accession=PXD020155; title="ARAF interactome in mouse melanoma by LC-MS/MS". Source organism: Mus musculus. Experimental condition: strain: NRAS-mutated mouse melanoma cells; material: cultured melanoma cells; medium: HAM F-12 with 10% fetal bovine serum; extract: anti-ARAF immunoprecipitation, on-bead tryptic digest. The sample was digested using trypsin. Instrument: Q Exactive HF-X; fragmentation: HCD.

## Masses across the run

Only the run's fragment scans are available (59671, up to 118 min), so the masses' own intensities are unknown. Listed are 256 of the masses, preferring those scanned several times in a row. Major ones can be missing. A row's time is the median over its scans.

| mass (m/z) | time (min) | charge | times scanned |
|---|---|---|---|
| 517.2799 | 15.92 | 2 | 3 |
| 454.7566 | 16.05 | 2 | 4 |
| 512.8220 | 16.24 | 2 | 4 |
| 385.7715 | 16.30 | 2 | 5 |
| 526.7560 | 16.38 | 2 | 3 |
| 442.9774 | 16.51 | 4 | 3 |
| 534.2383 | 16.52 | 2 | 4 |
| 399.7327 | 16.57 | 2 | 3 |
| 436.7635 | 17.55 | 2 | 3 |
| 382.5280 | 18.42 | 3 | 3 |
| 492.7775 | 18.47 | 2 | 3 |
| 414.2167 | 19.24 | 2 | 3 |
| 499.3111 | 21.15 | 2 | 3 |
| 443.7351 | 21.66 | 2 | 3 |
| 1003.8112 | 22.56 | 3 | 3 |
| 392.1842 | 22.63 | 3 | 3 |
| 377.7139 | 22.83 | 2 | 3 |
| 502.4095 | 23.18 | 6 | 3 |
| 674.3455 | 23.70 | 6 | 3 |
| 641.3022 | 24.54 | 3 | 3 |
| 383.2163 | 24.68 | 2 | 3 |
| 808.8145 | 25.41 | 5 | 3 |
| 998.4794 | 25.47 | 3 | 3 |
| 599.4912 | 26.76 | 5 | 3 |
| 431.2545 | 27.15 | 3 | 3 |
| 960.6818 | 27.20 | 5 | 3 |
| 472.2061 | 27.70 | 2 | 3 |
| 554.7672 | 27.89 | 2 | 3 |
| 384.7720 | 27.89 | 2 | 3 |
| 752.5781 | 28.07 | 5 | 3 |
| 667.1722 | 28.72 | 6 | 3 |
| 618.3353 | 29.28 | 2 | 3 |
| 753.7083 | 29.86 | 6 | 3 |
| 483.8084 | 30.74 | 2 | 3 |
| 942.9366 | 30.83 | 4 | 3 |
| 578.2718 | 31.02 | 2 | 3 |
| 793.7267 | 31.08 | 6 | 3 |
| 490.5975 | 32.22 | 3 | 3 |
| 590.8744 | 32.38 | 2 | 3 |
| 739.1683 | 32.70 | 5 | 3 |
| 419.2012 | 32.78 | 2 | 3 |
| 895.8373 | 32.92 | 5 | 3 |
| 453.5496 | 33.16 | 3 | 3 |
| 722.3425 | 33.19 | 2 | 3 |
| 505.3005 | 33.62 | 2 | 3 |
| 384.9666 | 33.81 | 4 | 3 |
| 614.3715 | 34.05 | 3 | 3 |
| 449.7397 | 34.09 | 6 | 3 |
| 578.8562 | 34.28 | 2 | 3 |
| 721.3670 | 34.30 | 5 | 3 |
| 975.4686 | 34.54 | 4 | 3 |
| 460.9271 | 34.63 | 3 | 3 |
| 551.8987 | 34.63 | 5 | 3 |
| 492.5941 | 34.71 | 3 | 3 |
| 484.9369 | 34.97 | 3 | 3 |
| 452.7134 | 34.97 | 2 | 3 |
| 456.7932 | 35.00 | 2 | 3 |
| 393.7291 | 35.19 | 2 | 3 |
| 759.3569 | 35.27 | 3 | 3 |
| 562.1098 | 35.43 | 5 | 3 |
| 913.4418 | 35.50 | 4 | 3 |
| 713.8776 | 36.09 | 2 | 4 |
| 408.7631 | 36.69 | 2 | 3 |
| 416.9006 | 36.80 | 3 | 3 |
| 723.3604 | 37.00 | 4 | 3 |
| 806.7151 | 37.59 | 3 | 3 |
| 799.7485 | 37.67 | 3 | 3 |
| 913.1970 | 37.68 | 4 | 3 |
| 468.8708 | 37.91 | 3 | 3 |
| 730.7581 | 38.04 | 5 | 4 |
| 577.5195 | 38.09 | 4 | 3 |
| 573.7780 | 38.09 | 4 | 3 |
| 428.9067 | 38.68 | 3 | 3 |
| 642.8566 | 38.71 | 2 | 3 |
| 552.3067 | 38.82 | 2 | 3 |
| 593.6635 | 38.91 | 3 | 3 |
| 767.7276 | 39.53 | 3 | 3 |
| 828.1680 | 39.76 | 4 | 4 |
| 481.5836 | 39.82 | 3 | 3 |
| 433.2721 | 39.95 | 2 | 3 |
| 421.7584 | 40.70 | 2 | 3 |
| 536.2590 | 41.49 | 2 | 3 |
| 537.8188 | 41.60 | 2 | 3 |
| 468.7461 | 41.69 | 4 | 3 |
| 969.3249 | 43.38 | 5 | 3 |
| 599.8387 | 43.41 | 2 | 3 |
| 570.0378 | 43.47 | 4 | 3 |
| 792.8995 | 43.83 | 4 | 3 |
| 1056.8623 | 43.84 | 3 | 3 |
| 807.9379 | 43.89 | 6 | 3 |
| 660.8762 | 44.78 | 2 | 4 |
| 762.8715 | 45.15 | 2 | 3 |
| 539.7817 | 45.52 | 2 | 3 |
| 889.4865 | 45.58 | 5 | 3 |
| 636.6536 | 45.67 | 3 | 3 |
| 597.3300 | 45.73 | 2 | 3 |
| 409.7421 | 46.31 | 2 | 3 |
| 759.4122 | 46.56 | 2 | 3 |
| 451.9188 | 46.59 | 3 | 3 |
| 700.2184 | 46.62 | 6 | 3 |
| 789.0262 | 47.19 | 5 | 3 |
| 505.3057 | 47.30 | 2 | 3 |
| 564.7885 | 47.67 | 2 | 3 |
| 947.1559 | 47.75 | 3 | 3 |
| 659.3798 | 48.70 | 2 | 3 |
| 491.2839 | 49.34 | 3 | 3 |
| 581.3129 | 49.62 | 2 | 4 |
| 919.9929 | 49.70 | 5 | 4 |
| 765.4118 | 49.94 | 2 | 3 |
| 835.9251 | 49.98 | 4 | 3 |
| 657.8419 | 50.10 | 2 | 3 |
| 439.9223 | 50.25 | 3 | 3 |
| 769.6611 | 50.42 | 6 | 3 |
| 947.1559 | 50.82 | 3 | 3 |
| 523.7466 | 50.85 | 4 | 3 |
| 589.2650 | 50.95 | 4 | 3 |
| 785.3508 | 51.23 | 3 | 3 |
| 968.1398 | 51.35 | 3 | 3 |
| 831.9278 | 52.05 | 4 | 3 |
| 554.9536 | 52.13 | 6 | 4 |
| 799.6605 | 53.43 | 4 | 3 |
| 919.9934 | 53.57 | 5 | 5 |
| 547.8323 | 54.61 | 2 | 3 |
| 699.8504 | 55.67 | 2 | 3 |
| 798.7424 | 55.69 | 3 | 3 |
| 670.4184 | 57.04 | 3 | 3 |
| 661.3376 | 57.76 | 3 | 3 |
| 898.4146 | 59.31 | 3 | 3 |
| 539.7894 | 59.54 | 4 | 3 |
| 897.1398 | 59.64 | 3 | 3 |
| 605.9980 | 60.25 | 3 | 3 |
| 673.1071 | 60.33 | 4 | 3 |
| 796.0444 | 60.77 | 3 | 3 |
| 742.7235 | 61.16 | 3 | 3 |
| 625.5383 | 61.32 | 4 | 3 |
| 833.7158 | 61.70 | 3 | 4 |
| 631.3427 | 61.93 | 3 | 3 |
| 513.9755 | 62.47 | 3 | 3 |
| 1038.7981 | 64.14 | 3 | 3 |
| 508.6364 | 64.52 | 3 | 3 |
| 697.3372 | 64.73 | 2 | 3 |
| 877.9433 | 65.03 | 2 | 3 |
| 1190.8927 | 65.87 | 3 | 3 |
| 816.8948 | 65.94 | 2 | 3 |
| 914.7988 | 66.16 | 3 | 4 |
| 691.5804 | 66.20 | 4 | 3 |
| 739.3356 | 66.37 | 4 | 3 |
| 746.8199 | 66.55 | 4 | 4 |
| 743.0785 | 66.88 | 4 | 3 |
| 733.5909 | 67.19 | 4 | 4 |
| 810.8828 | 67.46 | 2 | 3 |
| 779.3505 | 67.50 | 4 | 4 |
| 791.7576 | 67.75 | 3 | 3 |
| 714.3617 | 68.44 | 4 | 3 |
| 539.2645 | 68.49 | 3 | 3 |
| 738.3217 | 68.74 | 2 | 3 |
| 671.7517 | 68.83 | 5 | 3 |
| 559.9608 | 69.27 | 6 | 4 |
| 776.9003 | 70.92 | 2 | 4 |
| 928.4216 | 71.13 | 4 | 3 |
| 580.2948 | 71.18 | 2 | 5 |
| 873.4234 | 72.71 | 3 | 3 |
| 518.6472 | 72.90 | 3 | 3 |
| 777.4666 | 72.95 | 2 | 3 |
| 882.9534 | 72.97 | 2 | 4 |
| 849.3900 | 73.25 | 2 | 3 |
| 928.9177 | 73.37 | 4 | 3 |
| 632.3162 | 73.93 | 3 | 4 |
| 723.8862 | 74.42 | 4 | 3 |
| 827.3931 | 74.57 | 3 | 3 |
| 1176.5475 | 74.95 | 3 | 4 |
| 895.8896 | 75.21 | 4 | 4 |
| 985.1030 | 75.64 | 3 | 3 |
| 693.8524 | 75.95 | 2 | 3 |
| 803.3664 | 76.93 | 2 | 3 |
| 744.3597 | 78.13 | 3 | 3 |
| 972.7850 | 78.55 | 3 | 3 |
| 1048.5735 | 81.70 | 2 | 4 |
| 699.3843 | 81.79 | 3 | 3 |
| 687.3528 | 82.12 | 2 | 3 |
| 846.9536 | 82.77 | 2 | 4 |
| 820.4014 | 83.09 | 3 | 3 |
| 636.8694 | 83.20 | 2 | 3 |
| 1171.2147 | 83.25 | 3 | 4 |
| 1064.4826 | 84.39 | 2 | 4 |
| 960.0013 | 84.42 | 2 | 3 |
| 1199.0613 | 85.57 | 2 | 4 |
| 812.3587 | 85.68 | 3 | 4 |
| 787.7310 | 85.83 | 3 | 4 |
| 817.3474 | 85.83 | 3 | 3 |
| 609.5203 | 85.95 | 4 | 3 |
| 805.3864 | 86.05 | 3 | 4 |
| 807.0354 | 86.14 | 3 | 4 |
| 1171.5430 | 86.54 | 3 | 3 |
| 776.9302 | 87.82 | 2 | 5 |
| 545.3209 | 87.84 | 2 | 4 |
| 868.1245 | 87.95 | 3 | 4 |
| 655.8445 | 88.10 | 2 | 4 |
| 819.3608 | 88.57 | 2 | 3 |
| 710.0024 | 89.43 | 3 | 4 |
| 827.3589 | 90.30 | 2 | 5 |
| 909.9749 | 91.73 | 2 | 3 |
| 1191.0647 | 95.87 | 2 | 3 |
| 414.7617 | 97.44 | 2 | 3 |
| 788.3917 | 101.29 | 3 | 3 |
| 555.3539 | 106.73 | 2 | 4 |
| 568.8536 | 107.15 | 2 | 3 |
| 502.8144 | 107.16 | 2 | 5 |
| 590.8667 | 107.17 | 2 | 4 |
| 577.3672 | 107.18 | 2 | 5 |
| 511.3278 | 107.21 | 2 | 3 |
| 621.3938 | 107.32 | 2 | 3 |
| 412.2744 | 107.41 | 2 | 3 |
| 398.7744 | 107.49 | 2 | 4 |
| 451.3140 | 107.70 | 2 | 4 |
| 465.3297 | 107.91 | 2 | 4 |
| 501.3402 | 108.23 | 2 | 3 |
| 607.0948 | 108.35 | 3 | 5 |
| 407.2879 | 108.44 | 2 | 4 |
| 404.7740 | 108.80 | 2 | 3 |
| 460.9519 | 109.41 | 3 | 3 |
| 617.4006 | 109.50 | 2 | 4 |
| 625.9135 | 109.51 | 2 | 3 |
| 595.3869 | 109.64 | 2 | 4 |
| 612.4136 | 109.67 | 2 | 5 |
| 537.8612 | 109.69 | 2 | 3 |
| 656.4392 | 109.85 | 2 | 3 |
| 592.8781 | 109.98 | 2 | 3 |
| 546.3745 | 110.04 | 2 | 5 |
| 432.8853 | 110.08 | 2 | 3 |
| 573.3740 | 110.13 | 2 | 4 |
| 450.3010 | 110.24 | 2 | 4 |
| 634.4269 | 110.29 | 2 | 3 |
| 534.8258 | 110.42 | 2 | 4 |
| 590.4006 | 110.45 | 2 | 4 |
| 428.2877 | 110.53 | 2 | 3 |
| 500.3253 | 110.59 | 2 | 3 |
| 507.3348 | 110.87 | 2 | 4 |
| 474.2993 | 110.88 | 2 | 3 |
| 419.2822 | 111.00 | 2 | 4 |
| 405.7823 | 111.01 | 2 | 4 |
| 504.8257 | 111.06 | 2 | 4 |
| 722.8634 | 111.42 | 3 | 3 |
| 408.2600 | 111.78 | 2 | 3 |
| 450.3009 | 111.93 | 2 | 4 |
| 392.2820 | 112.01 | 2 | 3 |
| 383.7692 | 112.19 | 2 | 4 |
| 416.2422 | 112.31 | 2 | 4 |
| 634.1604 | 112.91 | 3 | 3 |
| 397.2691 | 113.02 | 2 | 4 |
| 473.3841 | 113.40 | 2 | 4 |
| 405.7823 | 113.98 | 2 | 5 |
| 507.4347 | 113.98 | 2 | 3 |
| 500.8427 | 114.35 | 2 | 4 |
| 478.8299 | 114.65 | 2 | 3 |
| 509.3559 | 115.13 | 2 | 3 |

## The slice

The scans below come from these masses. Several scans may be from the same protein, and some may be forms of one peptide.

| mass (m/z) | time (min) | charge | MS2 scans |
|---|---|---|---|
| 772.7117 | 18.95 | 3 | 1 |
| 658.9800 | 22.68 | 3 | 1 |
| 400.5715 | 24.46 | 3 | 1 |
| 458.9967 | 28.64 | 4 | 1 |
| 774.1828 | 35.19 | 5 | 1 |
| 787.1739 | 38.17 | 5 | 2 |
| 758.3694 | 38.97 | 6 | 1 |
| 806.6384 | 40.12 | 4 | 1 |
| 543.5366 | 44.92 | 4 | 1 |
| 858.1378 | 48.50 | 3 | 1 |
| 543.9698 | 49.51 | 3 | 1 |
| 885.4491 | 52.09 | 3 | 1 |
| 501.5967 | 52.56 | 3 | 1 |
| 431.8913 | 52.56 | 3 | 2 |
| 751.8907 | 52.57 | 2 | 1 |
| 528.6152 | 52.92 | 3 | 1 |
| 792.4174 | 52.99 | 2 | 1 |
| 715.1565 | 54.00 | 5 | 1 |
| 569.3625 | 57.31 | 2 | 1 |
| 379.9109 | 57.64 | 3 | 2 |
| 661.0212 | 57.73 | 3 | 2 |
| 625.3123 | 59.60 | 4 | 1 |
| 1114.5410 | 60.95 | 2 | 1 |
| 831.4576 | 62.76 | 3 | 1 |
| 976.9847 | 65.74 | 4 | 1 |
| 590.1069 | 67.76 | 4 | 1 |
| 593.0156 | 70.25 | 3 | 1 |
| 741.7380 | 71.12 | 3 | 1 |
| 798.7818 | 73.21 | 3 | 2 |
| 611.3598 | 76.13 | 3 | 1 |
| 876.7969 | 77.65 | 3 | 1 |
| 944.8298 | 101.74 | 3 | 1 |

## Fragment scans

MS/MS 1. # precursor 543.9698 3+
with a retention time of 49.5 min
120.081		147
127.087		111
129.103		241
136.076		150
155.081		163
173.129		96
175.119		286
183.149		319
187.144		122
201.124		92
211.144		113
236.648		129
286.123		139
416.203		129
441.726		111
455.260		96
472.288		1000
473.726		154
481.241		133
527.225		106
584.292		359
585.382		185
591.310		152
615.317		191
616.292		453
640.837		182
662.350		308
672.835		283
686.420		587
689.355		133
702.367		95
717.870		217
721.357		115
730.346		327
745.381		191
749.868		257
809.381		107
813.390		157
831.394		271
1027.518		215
First choice: RTSQAADTLTIPLSR [0.99]
Interpreted peaks: y1 +R = 175.119; y4 +PLS = 472.288; y4++ = 236.648; y5 +I = 585.382; y6 +T = 686.420; b6 = 615.317; b7 +D = 730.346; b8 +T = 831.394; b8++ = 416.203; y4-NH3 = 455.260; b8-H2O = 813.390; b10-H2O = 1027.518; LS-CO internal = 173.129; IP-CO internal = 183.149; LS internal = 201.124; IP internal = 211.144
Likely interfering peptide: MGPLGLDHM(ox)ASSIER, charge 3, m/z 543.93; its peaks: b3 = 286.123; y5 = 591.310; y6 = 662.350; y7 = 809.381

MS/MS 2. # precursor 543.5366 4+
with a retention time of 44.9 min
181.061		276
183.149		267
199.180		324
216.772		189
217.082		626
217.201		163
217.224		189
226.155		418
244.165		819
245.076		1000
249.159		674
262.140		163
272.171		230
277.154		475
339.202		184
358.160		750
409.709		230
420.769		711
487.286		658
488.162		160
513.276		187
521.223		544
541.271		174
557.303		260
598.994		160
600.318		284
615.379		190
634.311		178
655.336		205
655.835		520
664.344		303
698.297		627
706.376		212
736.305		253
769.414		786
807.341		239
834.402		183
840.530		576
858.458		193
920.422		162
First choice: DEIYIPLQDEDPKKPKDK [0.99]
Interpreted peaks: y2 +DK = 262.140; y4 +PK = 487.286; y5 +K = 615.379; y7 +PK = 840.530; y7++ = 420.769; y10++ +DED = 600.318; y11++ +Q = 664.344; y13++ +PL = 769.414; y13+++ = 513.276; b2 +DE = 245.076; b3 +I = 358.160; b4 +Y = 521.223; b5 +I = 634.311; y11-H2O++ = 655.336; y11-NH3++ = 655.835; a2 = 217.082; PK internal = 226.155; IY-CO internal = 249.159; IY internal = 277.154; PLQ internal = 339.202; QDED internal = 488.162; PLQDED internal = 698.297

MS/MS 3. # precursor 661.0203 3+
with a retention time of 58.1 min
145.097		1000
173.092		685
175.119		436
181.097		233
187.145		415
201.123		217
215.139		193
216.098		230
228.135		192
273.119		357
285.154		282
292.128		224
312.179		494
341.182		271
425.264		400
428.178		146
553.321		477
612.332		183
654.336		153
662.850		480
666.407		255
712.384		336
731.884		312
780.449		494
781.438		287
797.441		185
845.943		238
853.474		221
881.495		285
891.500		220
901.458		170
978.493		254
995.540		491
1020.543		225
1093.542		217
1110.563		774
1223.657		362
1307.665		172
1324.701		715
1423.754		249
First choice: TATNGLVTLDNTNLQIHR [0.99]
Interpreted peaks: y1 +R = 175.119; y2 +H = 312.179; y3 +I = 425.264; y4 +Q = 553.321; y5 +L = 666.407; y6 +N = 780.449; y7 +T = 881.495; y8 +N = 995.540; y9 +D = 1110.563; y10 +L = 1223.657; y10++ = 612.332; y11 +T = 1324.701; y11++ = 662.850; y12 +V = 1423.754; y12++ = 712.384; y14++ +GL = 797.441; b2 +TA = 173.092; y9-NH3 = 1093.542; y11-NH3 = 1307.665; y11-NH3++ = 654.336; y15-NH3++ = 845.943; b5-NH3 = 428.178; b9-H2O = 853.474; a2 = 145.097; TL-CO internal = 187.145; VT internal = 201.123; TL internal = 215.139; TN internal = 216.098; NL internal = 228.135; TNG internal = 273.119; NGL internal = 285.154

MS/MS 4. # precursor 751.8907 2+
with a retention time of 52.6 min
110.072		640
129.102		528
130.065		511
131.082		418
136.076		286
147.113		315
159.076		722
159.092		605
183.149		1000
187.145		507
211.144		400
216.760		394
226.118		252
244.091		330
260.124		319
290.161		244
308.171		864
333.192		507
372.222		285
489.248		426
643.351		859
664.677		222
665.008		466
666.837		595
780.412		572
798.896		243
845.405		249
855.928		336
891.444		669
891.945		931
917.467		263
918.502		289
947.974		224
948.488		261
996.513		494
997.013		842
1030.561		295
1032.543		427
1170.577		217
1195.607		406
First choice: AVHYNGSSLLQWK [0.99]
Interpreted peaks: y1 +K = 147.113; y2 +W = 333.192; y8 = 918.502; y9 +N = 1032.543; y10 +Y = 1195.607; y11++ +H = 666.837; b3 +AVH = 308.171; y1-H2O = 129.102; b3-H2O = 290.161; immonium H = 110.072; immonium Y = 136.076; immonium W = 159.092

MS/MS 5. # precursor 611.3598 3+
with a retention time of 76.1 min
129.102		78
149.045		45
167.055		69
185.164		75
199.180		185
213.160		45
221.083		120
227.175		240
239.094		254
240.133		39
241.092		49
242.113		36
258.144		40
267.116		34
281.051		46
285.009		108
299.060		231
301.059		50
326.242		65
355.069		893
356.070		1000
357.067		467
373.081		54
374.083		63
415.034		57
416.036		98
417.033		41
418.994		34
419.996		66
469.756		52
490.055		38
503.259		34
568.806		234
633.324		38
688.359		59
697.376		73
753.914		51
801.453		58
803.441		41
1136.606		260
First choice: LLVISGIPTHLDEAVVR [0.90]
Interpreted peaks: y6 = 688.359; y7 +L = 801.453; y8++ +H = 469.756; y10 +PT = 1136.606; y10++ = 568.806; y13++ +SGI = 697.376; y14++ +I = 753.914; y15++ +V = 803.441; b2 +LL = 227.175; b3 +V = 326.242; a2 = 199.180; ISG-H2O internal = 240.133; ISG internal = 258.144

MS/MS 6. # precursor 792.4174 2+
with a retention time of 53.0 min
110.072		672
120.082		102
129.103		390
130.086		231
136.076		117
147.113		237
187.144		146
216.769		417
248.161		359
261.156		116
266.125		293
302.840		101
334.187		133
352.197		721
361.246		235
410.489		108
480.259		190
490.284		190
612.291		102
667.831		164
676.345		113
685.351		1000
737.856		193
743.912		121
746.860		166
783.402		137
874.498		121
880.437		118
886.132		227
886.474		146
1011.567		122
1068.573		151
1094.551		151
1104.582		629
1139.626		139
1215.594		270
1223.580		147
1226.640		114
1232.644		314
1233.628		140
First choice: TLHQGEDSLLELTK [0.99]
Interpreted peaks: y1 +K = 147.113; y2 +T = 248.161; y3 +L = 361.246; y4 +E = 490.284; y10 = 1104.582; y11 +Q = 1232.644; y12++ +H = 685.351; b3 +TLH = 352.197; b4 +Q = 480.259; b10 = 1094.551; b11 +E = 1223.580; b11++ = 612.291; y1-H2O = 129.103; y1-NH3 = 130.086; y11-NH3 = 1215.594; y12-H2O++ = 676.345; b3-H2O = 334.187; a2 = 187.144; parent-H2O++ = 783.402; HQ internal = 266.125; immonium H = 110.072

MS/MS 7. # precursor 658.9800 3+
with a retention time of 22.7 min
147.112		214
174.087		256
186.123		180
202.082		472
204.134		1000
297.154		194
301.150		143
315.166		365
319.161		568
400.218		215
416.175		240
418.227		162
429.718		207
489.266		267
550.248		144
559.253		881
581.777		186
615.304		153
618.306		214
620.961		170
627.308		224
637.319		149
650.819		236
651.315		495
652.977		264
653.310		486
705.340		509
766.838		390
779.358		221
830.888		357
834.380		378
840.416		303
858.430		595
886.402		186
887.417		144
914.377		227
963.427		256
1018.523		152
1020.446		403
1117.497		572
First choice: NSLKGDKDPGEESEAVDGK [0.99]
Interpreted peaks: y1 +K = 147.112; y2 +G = 204.134; y3 +D = 319.161; y4 +V = 418.227; y5 +A = 489.266; y6 +E = 618.306; y7 +S = 705.340; y8 +E = 834.380; y9 +E = 963.427; y10 +G = 1020.446; y11 +P = 1117.497; y11++ = 559.253; y15++ = 766.838; y16++ +K = 830.888; y17++ +L = 887.417; y18+++ +S = 620.961; b2 +NS = 202.082; b3 +L = 315.166; b6 +KGD = 615.304; b8 +KD = 858.430; b8++ = 429.718; b15++ = 779.358; b17++ +VD = 886.402; y2-H2O = 186.123; y3-H2O = 301.150; y4-H2O = 400.218; y11-H2O++ = 550.248; b3-H2O = 297.154; b8-H2O = 840.416; a2 = 174.087; parent-H2O+++ = 652.977; parent-NH3+++ = 653.310; GDKD internal = 416.175

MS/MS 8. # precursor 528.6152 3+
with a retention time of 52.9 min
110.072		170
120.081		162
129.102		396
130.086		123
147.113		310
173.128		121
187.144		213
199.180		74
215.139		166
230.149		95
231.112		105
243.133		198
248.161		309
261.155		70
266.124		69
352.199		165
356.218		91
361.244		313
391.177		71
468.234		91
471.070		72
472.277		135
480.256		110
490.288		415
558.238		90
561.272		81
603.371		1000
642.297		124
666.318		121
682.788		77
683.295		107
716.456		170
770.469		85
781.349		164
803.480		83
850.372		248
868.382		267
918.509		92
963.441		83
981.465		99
Same neutral mass as scan 6, at another charge and at about the same time. Recurring here: scan 6's b3, b4, y1, y2, y3 and y4.
First choice: TLHQGEDSLLELTK [0.99]
Interpreted peaks: y1 +K = 147.113; y2 +T = 248.161; y3 +L = 361.244; y4 +E = 490.288; y5 +L = 603.371; y6 +L = 716.456; y7 +S = 803.480; y8 +D = 918.509; b2 +TL = 215.139; b3 +H = 352.199; b4 +Q = 480.256; b6 +GE = 666.318; b7 +D = 781.349; b7++ = 391.177; b8 +S = 868.382; b9 +L = 981.465; y1-H2O = 129.102; y1-NH3 = 130.086; y2-H2O = 230.149; y4-H2O = 472.277; b8-H2O = 850.372; a2 = 187.144; LE internal = 243.133; HQ internal = 266.124; LLE internal = 356.218; immonium H = 110.072

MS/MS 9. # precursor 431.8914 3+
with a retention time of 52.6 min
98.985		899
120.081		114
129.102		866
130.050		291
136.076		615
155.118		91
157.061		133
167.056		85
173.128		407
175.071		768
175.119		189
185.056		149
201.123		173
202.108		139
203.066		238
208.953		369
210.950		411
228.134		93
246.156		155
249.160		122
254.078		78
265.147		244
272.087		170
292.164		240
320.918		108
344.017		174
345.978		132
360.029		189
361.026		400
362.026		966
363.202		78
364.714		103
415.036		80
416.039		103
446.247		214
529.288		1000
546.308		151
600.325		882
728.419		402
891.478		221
First choice: DSSLYKAPWAR [0.99]
Interpreted peaks: y1 +R = 175.119; y2 +A = 246.156; y4 +PW = 529.288; y4++ = 265.147; y5 +A = 600.325; y6 +K = 728.419; y6++ = 364.714; y7 +Y = 891.478; y7++ = 446.247; y9++ +SL = 546.308; b2 +DS = 203.066; b2-H2O = 185.056; b3-H2O = 272.087; a2 = 175.071; SL-CO internal = 173.128; SL internal = 201.123; YK internal = 292.164; YKA internal = 363.202; immonium Y = 136.076

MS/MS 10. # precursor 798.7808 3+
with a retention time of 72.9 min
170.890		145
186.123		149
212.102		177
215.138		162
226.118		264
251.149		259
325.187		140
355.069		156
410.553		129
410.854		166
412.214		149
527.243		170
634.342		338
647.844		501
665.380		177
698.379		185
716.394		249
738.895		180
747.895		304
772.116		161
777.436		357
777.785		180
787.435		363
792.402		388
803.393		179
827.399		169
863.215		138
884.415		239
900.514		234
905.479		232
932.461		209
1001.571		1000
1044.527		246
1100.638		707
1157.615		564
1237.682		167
First choice: SLM(ox)NRAELLLHVTIAAQAGLTR [0.90]
Interpreted peaks: y7 = 716.394; y8 +A = 787.435; y9 +I = 900.514; y10 +T = 1001.571; y11 +V = 1100.638; y12 +H = 1237.682; b9 = 1044.527; b10 +L = 1157.615; b11++ +H = 647.844; b13++ +VT = 747.895; y3-H2O++ = 186.123; y7-H2O = 698.379; b13-H2O++ = 738.895; parent-CH4SO+++ = 777.436; TI internal = 215.138; LH internal = 251.149

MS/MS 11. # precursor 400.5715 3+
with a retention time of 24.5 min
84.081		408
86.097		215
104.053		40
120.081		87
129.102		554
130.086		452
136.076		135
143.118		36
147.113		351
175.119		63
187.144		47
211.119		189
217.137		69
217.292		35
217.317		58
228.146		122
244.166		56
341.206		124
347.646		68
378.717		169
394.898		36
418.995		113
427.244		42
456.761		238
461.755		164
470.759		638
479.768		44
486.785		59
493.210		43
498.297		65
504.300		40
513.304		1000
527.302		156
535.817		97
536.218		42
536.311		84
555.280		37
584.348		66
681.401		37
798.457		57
First choice: ARPQFRPSIK [0.98]
Interpreted peaks: y1 +K = 147.113; y8++ = 486.785; b2 +AR = 228.146; b6++ = 378.717; b7++ +P = 427.244; b8++ +S = 470.759; b9++ +I = 527.302; y1-H2O = 129.102; y1-NH3 = 130.086; b2-NH3 = 211.119; b8-H2O++ = 461.755; parent-NH3+++ = 394.898; immonium K-NH3 = 84.081; immonium L/I = 86.097; immonium F = 120.081

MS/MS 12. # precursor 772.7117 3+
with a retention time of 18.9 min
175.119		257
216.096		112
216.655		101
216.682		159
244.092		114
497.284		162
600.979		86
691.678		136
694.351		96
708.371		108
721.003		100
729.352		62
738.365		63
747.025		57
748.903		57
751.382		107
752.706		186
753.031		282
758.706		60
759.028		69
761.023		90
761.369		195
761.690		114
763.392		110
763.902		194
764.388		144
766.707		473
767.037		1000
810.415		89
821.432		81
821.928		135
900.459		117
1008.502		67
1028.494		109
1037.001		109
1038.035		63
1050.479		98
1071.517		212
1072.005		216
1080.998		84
First choice: NEGSESAPEGQAQQRRPYRR [0.80]
Interpreted peaks: y1 +R = 175.119; y13++ = 821.432; y15++ +SA = 900.459; y17++ +SE = 1008.502; y18++ +G = 1037.001; y18+++ = 691.678; b2 +NE = 244.092; b19++ = 1071.517; y12-H2O++ = 763.902; y12-NH3++ = 764.388; y18-NH3++ = 1028.494; a2 = 216.096; parent-H2O+++ = 766.707; parent-NH3+++ = 767.037; y13++ iso1 = 821.928

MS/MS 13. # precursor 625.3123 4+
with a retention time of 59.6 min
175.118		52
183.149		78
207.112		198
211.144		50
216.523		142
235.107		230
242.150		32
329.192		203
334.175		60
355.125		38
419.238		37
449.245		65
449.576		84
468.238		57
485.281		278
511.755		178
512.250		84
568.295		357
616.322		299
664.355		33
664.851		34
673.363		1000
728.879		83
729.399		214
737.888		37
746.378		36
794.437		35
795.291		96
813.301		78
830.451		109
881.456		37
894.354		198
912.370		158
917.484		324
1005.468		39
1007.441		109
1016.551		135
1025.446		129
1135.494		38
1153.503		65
First choice: EDQSSHEVLQPLLSSSEGRPFR [0.90]
Interpreted peaks: y1 +R = 175.118; y3 +PF = 419.238; y8++ = 468.238; y9++ +S = 511.755; y10++ +L = 568.295; y12++ +PL = 673.363; y12+++ = 449.245; b7 = 813.301; b8 +V = 912.370; b9 +L = 1025.446; b10 +Q = 1153.503; y9-NH3 = 1005.468; y11-NH3++ = 616.322; y12-H2O++ = 664.355; y12-NH3++ = 664.851; y13-NH3++ = 728.879; b3-H2O = 355.125; b7-H2O = 795.291; b8-H2O = 894.354; b9-H2O = 1007.441; b10-H2O = 1135.494; PL-CO internal = 183.149; PL internal = 211.144; LQ internal = 242.150; y12+++ iso1 = 449.576
Likely interfering peptide: AYVSTLMGVPGR, charge 2, m/z 625.83; its peaks: b2 = 235.107; y3 = 329.192; b3 = 334.175; y5 = 485.281; y8 = 830.451; y9 = 917.484; y10 = 1016.551

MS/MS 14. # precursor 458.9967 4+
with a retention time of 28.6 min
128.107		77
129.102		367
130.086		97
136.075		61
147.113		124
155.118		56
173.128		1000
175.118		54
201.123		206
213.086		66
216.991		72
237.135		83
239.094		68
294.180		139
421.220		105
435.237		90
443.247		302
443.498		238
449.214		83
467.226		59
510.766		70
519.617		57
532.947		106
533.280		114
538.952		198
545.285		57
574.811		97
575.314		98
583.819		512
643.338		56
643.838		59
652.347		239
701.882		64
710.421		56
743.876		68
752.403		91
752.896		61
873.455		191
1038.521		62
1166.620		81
First choice: TVETVHPVRDNYKFK [0.99]
Interpreted peaks: y1 +K = 147.113; y2 +F = 294.180; y9 = 1166.620; y9++ = 583.819; y10++ +H = 652.347; y10+++ = 435.237; y11++ +V = 701.882; y12++ +T = 752.403; b2 +TV = 201.123; y1-H2O = 129.102; y1-NH3 = 130.086; y9-H2O++ = 574.811; y10-H2O++ = 643.338; y10-NH3++ = 643.838; a2 = 173.128; VH internal = 237.135; ETVH internal = 467.226; immonium Y = 136.075; y9-H2O++ iso1 = 575.314

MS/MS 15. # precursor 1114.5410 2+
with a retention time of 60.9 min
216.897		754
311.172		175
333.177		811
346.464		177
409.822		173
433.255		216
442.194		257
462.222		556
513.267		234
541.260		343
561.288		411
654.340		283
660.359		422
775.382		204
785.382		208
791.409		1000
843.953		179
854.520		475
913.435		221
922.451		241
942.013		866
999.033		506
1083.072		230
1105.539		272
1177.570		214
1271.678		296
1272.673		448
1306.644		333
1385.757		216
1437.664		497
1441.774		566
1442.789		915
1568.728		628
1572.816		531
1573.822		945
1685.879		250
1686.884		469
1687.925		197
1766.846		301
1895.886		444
First choice: YLRSVGDGETVEFDVVEGEK [0.90]
Interpreted peaks: y3 +GEK = 333.177; y4 +E = 462.222; y5 +V = 561.288; y6 +V = 660.359; y7 +D = 775.382; y8 +F = 922.451; y13 = 1437.664; b3 +YLR = 433.255; b7 = 791.409; b11 = 1177.570; b12 +E = 1306.644; b14 +FD = 1568.728; b16 +VV = 1766.846; b17 +E = 1895.886; parent-H2O++ = 1105.539

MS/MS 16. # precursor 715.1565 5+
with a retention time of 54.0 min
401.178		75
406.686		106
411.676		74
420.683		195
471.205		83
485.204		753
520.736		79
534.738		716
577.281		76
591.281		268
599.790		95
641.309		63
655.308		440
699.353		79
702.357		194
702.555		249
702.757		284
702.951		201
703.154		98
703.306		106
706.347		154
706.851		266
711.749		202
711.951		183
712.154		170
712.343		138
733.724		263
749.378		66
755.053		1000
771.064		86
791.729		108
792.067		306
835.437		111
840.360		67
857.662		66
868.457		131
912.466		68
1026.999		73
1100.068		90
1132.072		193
First choice: REDQSSHEVLQPLLSSSEGRPFRLGTGANM(ox)EK [0.90]
Interpreted peaks: y19++ = 1026.999; y21++ +PL = 1132.072; y21+++ = 755.053; y23+++ +LQ = 835.437; y24+++ +V = 868.457; b3 +RED = 401.178; b6 +QSS = 703.306; b7 +H = 840.360; b7++ = 420.683; b8++ +E = 485.204; b9++ +V = 534.738; b10++ +L = 591.281; b11++ +Q = 655.308; b7-H2O++ = 411.676; parent-CH4SO^5 = 702.357; parent-NH3^5 = 711.749; parent-CH4SO^5 iso1 = 702.555; parent-CH4SO^5 iso2 = 702.757; parent-NH3^5 iso1 = 711.951; parent-NH3^5 iso2 = 712.154

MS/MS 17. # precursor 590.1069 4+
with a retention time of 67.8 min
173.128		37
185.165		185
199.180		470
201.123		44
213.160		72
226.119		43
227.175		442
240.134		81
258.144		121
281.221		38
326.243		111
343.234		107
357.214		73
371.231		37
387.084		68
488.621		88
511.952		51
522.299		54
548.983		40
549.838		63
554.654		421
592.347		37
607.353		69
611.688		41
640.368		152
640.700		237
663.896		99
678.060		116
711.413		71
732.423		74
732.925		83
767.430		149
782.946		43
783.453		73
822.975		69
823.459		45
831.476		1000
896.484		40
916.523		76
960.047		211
Against scan 5, this peptide measures about 525.34 Da heavier. Shared peaks include scan 5's b2 and b3. Shifted by that mass, divided by the ion's charge: that scan's y8++ to 732.423 (y13++ here), y10++ to 831.476 (y15++ here), y13++ to 960.047 (y18++ here).
First choice: LLVISGIPTHLDEAVVRGAIRK [0.99]
Interpreted peaks: y10++ = 549.838; y11++ +D = 607.353; y12++ +L = 663.896; y13++ +H = 732.423; y13+++ = 488.621; y14++ +T = 782.946; y14+++ = 522.299; y15++ +P = 831.476; y15+++ = 554.654; y16+++ +I = 592.347; y17++ +G = 916.523; y18++ +S = 960.047; y18+++ = 640.368; y19+++ +I = 678.060; b2 +LL = 227.175; b3 +V = 326.243; a2 = 199.180; IS-CO internal = 173.128; LV-CO internal = 185.165; IS internal = 201.123; LV internal = 213.160; ISG-H2O internal = 240.134; ISG internal = 258.144; VISG internal = 357.214; ISGI internal = 371.231; y18+++ iso1 = 640.700; y13++ iso1 = 732.925; y14++ iso1 = 783.453

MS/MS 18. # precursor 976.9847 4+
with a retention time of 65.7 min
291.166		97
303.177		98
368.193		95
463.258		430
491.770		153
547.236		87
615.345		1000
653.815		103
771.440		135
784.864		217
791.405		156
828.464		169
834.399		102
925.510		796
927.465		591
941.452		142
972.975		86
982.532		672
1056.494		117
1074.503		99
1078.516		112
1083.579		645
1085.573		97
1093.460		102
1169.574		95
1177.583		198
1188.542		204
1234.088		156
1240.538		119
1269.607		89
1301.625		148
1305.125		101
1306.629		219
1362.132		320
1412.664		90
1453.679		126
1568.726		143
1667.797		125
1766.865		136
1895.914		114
Against scan 15, the neutral mass is about 1676.84 Da heavier. The peaks in common include that scan's b7, b11, b12, b14, b16 and b17.
First choice: YLRSVGDGETVEFDVVEGEKGAEAANVTGPGGVPVQGSK [0.99]
Interpreted peaks: y3 +GSK = 291.166; y6 +PVQ = 615.345; y8 +GV = 771.440; y9 +G = 828.464; y10 +P = 925.510; y10++ = 463.258; y11 +G = 982.532; y11++ = 491.770; y12 +T = 1083.579; b7 = 791.405; b10 +GET = 1078.516; b11 +V = 1177.583; b12 +E = 1306.629; b12++ = 653.815; b13 +F = 1453.679; b14 +D = 1568.726; b14++ = 784.864; b15 +V = 1667.797; b15++ = 834.399; b16 +V = 1766.865; b17 +E = 1895.914; b22++ = 1169.574; b23++ +E = 1234.088; b24++ +A = 1269.607; b25++ +A = 1305.125; b26++ +N = 1362.132; b27+++ +V = 941.452

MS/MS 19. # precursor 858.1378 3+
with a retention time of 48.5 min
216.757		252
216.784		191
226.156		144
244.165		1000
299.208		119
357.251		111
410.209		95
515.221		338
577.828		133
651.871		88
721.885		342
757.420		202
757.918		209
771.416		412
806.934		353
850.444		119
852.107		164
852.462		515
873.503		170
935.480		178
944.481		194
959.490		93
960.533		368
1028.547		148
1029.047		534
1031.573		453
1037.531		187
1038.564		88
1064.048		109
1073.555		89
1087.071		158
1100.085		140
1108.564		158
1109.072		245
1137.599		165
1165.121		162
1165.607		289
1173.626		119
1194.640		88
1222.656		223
First choice: KGLTVVTRSPDSSNVASSTVGTALPK [0.90]
Interpreted peaks: y2 +PK = 244.165; y3 +L = 357.251; y9 = 873.503; y10 +S = 960.533; y11 +A = 1031.573; y21++ = 1037.531; y22++ +V = 1087.071; y23++ +T = 1137.599; y25++ +GL = 1222.656; b3 +KGL = 299.208; b11++ = 577.828; b14++ +SSN = 721.885; b15++ +V = 771.416; b16++ +A = 806.934; b17++ +S = 850.444; b19++ +ST = 944.481; b24++ = 1165.121; y2-H2O = 226.156; b19-H2O++ = 935.480; b22-H2O++ = 1064.048; parent-NH3+++ = 852.462

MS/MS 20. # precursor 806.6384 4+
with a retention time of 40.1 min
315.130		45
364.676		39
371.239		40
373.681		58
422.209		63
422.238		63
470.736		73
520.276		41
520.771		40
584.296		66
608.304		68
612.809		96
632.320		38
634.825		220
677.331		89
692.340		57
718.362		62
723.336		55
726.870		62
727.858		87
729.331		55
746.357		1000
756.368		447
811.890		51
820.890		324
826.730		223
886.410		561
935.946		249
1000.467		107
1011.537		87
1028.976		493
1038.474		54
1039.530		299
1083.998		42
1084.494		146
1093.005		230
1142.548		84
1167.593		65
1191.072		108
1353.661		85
First choice: RPQYSNPPVQGEVMEGADNQGAGEQGRPVR [0.99]
Interpreted peaks: y3 +PVR = 371.239; y12++ = 634.825; y13++ +D = 692.340; y14++ +A = 727.858; y15++ +G = 756.368; y16++ +E = 820.890; y17++ +M = 886.410; y18++ +V = 935.946; y19++ +E = 1000.467; y20++ +G = 1028.976; y21++ +Q = 1093.005; y22++ +V = 1142.548; y23++ +P = 1191.072; y24+++ +P = 826.730; b5 = 632.320; b6 +N = 746.357; b6++ = 373.681; b7++ +P = 422.209; b8++ +P = 470.736; b9 +V = 1039.530; b10 +Q = 1167.593; b10++ = 584.296; b11++ +G = 612.809; b12 +E = 1353.661; b12++ = 677.331; b13++ +V = 726.870; y16-H2O++ = 811.890; y21-H2O++ = 1083.998; y21-NH3++ = 1084.494; b6-NH3 = 729.331; b6-H2O++ = 364.676; a6 = 718.362; a9 = 1011.537; QGE internal = 315.130; PPVQ internal = 422.238; PPVQGE internal = 608.304

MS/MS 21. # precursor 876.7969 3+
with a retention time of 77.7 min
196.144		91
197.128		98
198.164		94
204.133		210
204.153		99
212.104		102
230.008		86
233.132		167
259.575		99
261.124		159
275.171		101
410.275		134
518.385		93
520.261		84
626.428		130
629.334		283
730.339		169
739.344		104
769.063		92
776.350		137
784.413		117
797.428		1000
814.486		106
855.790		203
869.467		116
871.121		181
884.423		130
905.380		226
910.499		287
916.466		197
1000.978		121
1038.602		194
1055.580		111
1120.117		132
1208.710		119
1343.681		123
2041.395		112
First choice: M(ox)LEEKEEPGFLTGLKIPAPWAAGK [0.99]
Interpreted peaks: y2 +GK = 204.133; y3 +A = 275.171; y6 +PWA = 629.334; y8 +PA = 797.428; y9 +I = 910.499; y10 +K = 1038.602; y12 +GL = 1208.710; y20++ = 1055.580; y21++ +E = 1120.117; b2 +M(ox)L = 261.124; b6 = 776.350; b7 +E = 905.380; b13++ = 739.344; b16++ +LKI = 916.466; b2-CH4SO = 197.128; b13-H2O++ = 730.339; a2 = 233.132; parent-NH3+++ = 871.121; KIPA internal = 410.275

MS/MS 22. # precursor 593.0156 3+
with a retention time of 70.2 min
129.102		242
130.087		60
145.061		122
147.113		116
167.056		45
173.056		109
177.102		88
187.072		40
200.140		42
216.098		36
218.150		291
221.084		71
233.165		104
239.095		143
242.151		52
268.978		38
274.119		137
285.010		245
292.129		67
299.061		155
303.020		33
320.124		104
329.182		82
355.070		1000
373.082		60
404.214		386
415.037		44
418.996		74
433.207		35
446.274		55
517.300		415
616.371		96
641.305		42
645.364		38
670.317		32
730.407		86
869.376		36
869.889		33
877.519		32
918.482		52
First choice: AELLLHVTIAAQAGLTR [0.90]
Interpreted peaks: y4 = 446.274; y5 +A = 517.300; y6 +Q = 645.364; b8 = 877.519

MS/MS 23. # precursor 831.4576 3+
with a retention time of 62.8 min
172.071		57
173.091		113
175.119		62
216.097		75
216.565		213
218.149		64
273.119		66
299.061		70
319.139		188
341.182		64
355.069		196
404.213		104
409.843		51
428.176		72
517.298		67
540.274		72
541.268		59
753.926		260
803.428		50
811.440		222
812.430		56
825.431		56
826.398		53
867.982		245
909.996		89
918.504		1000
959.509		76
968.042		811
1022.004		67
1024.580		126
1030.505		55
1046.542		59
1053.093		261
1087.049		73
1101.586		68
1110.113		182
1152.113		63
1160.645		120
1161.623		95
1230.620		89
Against scan 3, this peptide measures about 511.31 Da heavier. Recurring here: that scan's b2 and y1. Moved by the same mass, divided by the ion's charge: that scan's y10++ to 867.982 (y14++ here), y11++ to 918.504 (y15++ here), y12++ to 968.042 (y16++ here), y14++ to 1053.093 (y18++ here).
First choice: TATNGLVTLDNTNLQIHRELLR [0.99]
Interpreted peaks: y1 +R = 175.119; y12++ = 753.926; y13++ +D = 811.440; y14++ +L = 867.982; y15++ +T = 918.504; y16++ +V = 968.042; y17++ +L = 1024.580; y18++ +G = 1053.093; y19++ +N = 1110.113; y20++ +T = 1160.645; b2 +TA = 173.091; b19++ = 1046.542; y15-NH3++ = 909.996; y20-NH3++ = 1152.113; b5-NH3 = 428.176; b6-H2O = 540.274; NG internal = 172.071; TN internal = 216.097; TNG internal = 273.119

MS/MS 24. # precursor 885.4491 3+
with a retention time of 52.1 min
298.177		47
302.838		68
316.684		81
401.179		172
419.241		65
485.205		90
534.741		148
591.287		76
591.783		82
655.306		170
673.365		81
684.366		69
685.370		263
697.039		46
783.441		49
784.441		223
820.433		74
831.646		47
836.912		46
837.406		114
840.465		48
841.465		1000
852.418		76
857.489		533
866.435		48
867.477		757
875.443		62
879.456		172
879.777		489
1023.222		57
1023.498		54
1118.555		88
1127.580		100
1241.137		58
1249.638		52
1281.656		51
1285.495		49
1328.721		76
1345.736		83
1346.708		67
Compared with scan 16, the neutral mass is about 917.42 Da lighter. Recurring here: that scan's b3, b8++, b9++, b10++ and b11++. Moved by the same mass, divided by the ion's charge: that scan's y21++ to 673.365 (y12++ here).
First choice: REDQSSHEVLQPLLSSSEGRPFR [0.90]
Interpreted peaks: y3 +PFR = 419.241; y5++ +GR = 316.684; y12 = 1345.736; y12++ = 673.365; y20++ = 1127.580; y22++ +ED = 1249.638; b3 +RED = 401.179; b8++ = 485.205; b9++ +V = 534.741; b10++ +L = 591.287; b11++ +Q = 655.306; b20++ = 1118.555; y12-NH3 = 1328.721; parent-H2O+++ = 879.456; parent-NH3+++ = 879.777; b10++ iso1 = 591.783

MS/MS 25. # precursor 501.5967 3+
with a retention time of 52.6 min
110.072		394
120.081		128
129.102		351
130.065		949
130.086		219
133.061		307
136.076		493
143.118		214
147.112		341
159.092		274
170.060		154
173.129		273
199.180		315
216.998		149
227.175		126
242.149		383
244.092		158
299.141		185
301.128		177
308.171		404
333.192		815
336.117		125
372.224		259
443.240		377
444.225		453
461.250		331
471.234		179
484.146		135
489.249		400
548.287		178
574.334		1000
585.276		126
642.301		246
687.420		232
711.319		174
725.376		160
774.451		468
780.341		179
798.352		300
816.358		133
The same neutral mass as scan 4, in a different charge state and at about the same time. Recurring here: scan 4's b3, y1 and y2.
First choice: AVHYNGSSLLQWK [0.99]
Interpreted peaks: y1 +K = 147.112; y2 +W = 333.192; y3 +Q = 461.250; y4 +L = 574.334; y5 +L = 687.420; y6 +S = 774.451; b3 +AVH = 308.171; b4 +Y = 471.234; b5 +N = 585.276; b6 +G = 642.301; b8 +SS = 816.358; y1-H2O = 129.102; y1-NH3 = 130.086; y3-H2O = 443.240; y3-NH3 = 444.225; b7-H2O = 711.319; b8-H2O = 798.352; a2 = 143.118; LL-CO internal = 199.180; LL internal = 227.175; LQ internal = 242.149; HY internal = 301.128; immonium H = 110.072; immonium Y = 136.076; immonium W = 159.092

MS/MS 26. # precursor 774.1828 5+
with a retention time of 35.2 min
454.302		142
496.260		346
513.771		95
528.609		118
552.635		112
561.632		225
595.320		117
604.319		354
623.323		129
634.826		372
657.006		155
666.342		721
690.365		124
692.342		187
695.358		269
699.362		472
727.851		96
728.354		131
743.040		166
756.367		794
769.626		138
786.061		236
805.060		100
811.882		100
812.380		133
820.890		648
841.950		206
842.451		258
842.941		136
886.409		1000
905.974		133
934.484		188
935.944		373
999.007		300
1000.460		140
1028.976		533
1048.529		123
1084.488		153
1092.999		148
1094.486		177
Compared with scan 20, the neutral mass is about 643.35 Da heavier. The peaks in common include that scan's y14++, y15++, y16++, y17++, y18++, y19++, y20++ and y21++. Shifted by that mass, divided by the ion's charge: scan 20's b6++ to 695.358 (b11++ here), b10++ to 905.974 (b15++ here), b11++ to 934.484 (b16++ here), b12++ to 999.007 (b17++ here), b13++ to 1048.529 (b18++ here).
First choice: RPYARRPQYSNPPVQGEVMEGADNQGAGEQGRPVR [0.90]
Interpreted peaks: y10++ = 513.771; y12++ +NQ = 634.826; y13++ +D = 692.342; y14++ +A = 727.851; y15++ +G = 756.367; y16++ +E = 820.890; y17++ +M = 886.409; y18++ +V = 935.944; y19++ +E = 1000.460; y20++ +G = 1028.976; y21++ +Q = 1092.999; b11++ = 695.358; b12+++ +P = 496.260; b13+++ +P = 528.609; b14++ +V = 841.950; b14+++ = 561.632; b15++ +Q = 905.974; b15+++ = 604.319; b16++ +G = 934.484; b16+++ = 623.323; b17++ +E = 999.007; b17+++ = 666.342; b18++ +V = 1048.529; b18+++ = 699.362; b19+++ +M = 743.040; b20+++ +E = 786.061; b21+++ +G = 805.060; y16-H2O++ = 811.882; y16-NH3++ = 812.380; y21-NH3++ = 1084.488; y14++ iso1 = 728.354; b14++ iso1 = 842.451

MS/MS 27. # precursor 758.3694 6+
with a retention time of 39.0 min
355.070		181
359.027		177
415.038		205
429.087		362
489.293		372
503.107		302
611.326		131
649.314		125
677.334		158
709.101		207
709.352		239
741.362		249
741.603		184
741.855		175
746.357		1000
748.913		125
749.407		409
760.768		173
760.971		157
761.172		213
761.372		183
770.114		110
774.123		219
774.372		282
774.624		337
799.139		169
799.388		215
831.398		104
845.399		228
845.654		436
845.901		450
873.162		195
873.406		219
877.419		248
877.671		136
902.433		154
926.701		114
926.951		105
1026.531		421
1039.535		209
Compared with scan 20, the neutral mass is about 1321.65 Da heavier. The peaks in common include scan 20's b6, b9 and b12++.
First choice: RPQYSNPPVQGEVMEGADNQGAGEQGRPVRQNMYRGYRPR [0.60]
Interpreted peaks: y23+++ = 902.433; b6 = 746.357; b9 +PPV = 1039.535; b12++ +QGE = 677.334

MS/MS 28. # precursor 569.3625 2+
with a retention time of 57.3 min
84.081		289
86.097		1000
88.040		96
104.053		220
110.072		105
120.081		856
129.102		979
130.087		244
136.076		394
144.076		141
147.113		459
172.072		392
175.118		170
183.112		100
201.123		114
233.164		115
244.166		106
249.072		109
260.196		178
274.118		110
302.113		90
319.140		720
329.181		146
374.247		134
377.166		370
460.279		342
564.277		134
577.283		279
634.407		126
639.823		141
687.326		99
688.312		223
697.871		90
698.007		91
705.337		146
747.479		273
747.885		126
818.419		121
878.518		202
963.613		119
First choice: IRLPPGIMIK [0.90]
Interpreted peaks: y1 +K = 147.113; y2 +I = 260.196; b6 = 634.407; b7 +I = 747.479; b7++ = 374.247; b8 +M = 878.518; y1-H2O = 129.102; y1-NH3 = 130.087; immonium K-NH3 = 84.081; immonium L/I = 86.097; immonium M = 104.053

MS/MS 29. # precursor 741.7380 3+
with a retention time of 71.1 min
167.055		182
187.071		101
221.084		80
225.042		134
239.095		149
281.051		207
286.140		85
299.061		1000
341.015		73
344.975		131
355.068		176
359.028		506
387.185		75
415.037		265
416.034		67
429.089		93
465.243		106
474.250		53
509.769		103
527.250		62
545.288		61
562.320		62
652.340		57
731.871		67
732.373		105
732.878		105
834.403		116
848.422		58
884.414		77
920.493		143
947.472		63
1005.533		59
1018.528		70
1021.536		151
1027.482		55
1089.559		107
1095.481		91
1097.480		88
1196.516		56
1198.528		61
First choice: YRASPSATLAALTGSTISNTLK [0.90]
Interpreted peaks: y5 = 562.320; y9 = 920.493; y10 +T = 1021.536; b8 = 834.403; b9++ +L = 474.250; b10 +A = 1018.528; b10++ = 509.769; b11 +A = 1089.559; b11++ = 545.288; b9-H2O++ = 465.243

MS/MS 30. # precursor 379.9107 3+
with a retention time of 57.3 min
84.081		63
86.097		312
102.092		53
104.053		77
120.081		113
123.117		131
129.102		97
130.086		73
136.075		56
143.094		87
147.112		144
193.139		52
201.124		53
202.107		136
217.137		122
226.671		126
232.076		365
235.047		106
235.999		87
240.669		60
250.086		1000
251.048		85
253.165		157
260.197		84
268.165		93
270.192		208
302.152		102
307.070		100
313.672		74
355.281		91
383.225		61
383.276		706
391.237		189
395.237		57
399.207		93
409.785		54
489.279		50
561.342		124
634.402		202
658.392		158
The same neutral mass as scan 28, at another charge and at about the same time. Recurring here: that scan's b6, y1 and y2.
First choice: IRLPPGIMIK [0.99]
Interpreted peaks: y1 +K = 147.112; y2 +I = 260.197; y3 +M = 391.237; y5 +GI = 561.342; y6 +P = 658.392; b2 +IR = 270.192; b3 +L = 383.276; b4++ +P = 240.669; b6 +PG = 634.402; y1-H2O = 129.102; y1-NH3 = 130.086; b2-NH3 = 253.165; a3 = 355.281; PGI internal = 268.165; GIM internal = 302.152; PGIM internal = 399.207; immonium K-NH3 = 84.081; immonium L/I = 86.097; immonium M = 104.053

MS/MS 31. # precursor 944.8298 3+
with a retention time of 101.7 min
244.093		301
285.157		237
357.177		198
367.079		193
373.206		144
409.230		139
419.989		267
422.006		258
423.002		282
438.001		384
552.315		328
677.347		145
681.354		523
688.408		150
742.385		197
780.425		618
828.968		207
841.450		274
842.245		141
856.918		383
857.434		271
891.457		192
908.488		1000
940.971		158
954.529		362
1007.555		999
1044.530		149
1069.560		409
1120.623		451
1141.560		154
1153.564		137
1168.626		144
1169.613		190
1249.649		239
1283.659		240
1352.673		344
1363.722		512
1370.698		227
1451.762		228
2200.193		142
First choice: TFSLHGVVLDVDSVNELVQVETYLR [0.99]
Interpreted peaks: y4 = 552.315; y5 +E = 681.354; y6 +V = 780.425; y7 +Q = 908.488; y8 +V = 1007.555; y9 +L = 1120.623; y11 +NE = 1363.722; b7 = 742.385; b8 +V = 841.450; b9 +L = 954.529; b10 +D = 1069.560; b11 +V = 1168.626; b12 +D = 1283.659; b13 +S = 1370.698; b16++ +VNE = 856.918; y7-NH3 = 891.457; b13-H2O = 1352.673; b14-H2O = 1451.762; NE internal = 244.093; NEL internal = 357.177

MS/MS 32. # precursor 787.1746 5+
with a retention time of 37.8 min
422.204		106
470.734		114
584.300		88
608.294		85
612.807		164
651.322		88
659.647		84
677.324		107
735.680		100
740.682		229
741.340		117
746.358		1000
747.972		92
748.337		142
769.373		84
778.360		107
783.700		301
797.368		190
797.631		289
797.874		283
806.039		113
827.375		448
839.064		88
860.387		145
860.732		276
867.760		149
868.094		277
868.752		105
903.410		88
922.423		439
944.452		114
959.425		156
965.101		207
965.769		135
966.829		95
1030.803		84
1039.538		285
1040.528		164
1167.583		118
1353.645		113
Relative to scan 20, the neutral mass is about 708.31 Da heavier. Shared peaks include that scan's b7++, b8++, b9, b10, b10++, b11++, b12 and b12++.
First choice: RPQYSNPPVQGEVMEGADNQGAGEQGRPVRQNM(ox)YR [0.55]; else RPQYSNPPVQGEVM(ox)EGADNQGAGEQGRPVRQNMYR [0.35]
Same sequence; the site is what is uncertain.
Interpreted peaks (top candidate): y17+++ = 659.647; y20+++ +GAD = 740.682; y21+++ +E = 783.700; y22+++ +M = 827.375; y23+++ +V = 860.387; y24+++ +E = 903.410; y25+++ +G = 922.423; y26+++ +Q = 965.101; b6 = 746.358; b7++ +P = 422.204; b8++ +P = 470.734; b9 +V = 1039.538; b10 +Q = 1167.583; b10++ = 584.300; b11++ +G = 612.807; b12 +E = 1353.645; b12++ = 677.324

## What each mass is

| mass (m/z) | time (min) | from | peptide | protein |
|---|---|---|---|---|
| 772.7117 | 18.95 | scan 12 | NEGSESAPEGQAQQRRPYRR (uncertain) | Ybx1, if the peptide is right |
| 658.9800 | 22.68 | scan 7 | NSLKGDKDPGEESEAVDGK | Hectd4 |
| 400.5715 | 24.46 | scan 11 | ARPQFRPSIK | Hectd4 |
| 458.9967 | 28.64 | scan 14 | TVETVHPVRDNYKFK | Hectd4 |
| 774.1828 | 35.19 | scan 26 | RPYARRPQYSNPPVQGEVMEGADNQGAGEQGRPVR | Ybx1 |
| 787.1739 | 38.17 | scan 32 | RPQYSNPPVQGEVMEGADNQGAGEQGRPVRQNM(ox)YR (site uncertain) | Ybx1 |
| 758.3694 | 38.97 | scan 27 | RPQYSNPPVQGEVMEGADNQGAGEQGRPVRQNMYRGYRPR (uncertain) | Ybx1, if the peptide is right |
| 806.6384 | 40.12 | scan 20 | RPQYSNPPVQGEVMEGADNQGAGEQGRPVR | Ybx1 |
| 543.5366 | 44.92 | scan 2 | DEIYIPLQDEDPKKPKDK | Hectd4 |
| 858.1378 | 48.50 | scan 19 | KGLTVVTRSPDSSNVASSTVGTALPK | Hectd4 |
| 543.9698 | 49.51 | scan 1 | RTSQAADTLTIPLSR | Hectd4 |
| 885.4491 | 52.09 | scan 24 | REDQSSHEVLQPLLSSSEGRPFR | Hectd4 |
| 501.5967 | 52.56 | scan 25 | AVHYNGSSLLQWK | Hectd4 |
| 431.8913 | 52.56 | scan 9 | DSSLYKAPWAR | Hectd4 |
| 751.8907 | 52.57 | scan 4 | AVHYNGSSLLQWK | Hectd4 |
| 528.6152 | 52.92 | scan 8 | TLHQGEDSLLELTK | Hectd4 |
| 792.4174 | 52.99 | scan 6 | TLHQGEDSLLELTK | Hectd4 |
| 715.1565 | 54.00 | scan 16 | REDQSSHEVLQPLLSSSEGRPFRLGTGANM(ox)EK | Hectd4 |
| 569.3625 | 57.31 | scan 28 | IRLPPGIMIK | Hectd4 |
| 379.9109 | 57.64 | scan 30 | IRLPPGIMIK | Hectd4 |
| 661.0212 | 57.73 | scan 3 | TATNGLVTLDNTNLQIHR | Hectd4 |
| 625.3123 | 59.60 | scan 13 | EDQSSHEVLQPLLSSSEGRPFR | Hectd4 |
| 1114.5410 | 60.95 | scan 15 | YLRSVGDGETVEFDVVEGEK | Ybx1 (or a close relative) |
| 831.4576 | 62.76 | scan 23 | TATNGLVTLDNTNLQIHRELLR | Hectd4 |
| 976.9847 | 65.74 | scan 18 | YLRSVGDGETVEFDVVEGEKGAEAANVTGPGGVPVQGSK | Ybx1 |
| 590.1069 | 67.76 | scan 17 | LLVISGIPTHLDEAVVRGAIRK | Hectd4 |
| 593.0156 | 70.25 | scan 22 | AELLLHVTIAAQAGLTR | Hectd4 |
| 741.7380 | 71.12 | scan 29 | YRASPSATLAALTGSTISNTLK | Hectd4 |
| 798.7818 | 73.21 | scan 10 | SLM(ox)NRAELLLHVTIAAQAGLTR | Hectd4 |
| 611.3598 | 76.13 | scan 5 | LLVISGIPTHLDEAVVR | Hectd4 |
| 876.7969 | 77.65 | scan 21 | M(ox)LEEKEEPGFLTGLKIPAPWAAGK | Hectd4 |
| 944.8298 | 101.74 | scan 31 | TFSLHGVVLDVDSVNELVQVETYLR | Hectd4 |

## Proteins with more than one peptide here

- Scans 1, 2, 3, 4, 5, 6, 7, 8, 9, 10, 11, 13, 14, 16, 17, 19, 21, 22, 23, 24, 25, 28, 29, 30 and 31: 22 peptides of HECT domain E3 ubiquitin protein ligase 4 (Hectd4, E9Q2E4). These scans cover residues 487-508, 1045-1083, 1292-1301, 1309-1318, 1474-1495, 1933-1951, 1959-1990, 2208-2222, 2467-2479, 2757-2782, 2791-2815, 2840-2861, 2966-2979, 3030-3040, 3399-3420 and 3431-3448 of its 4418 residues.
- Scans 15, 18, 20, 26 and 32: 5 peptides of Y-box-binding protein 1 (Ybx1, P62960). These scans cover residues 97-135 and 198-237 of its 322 residues. 1 of the peptides could also come from a close relative. Scans 12 and 27 may belong here too.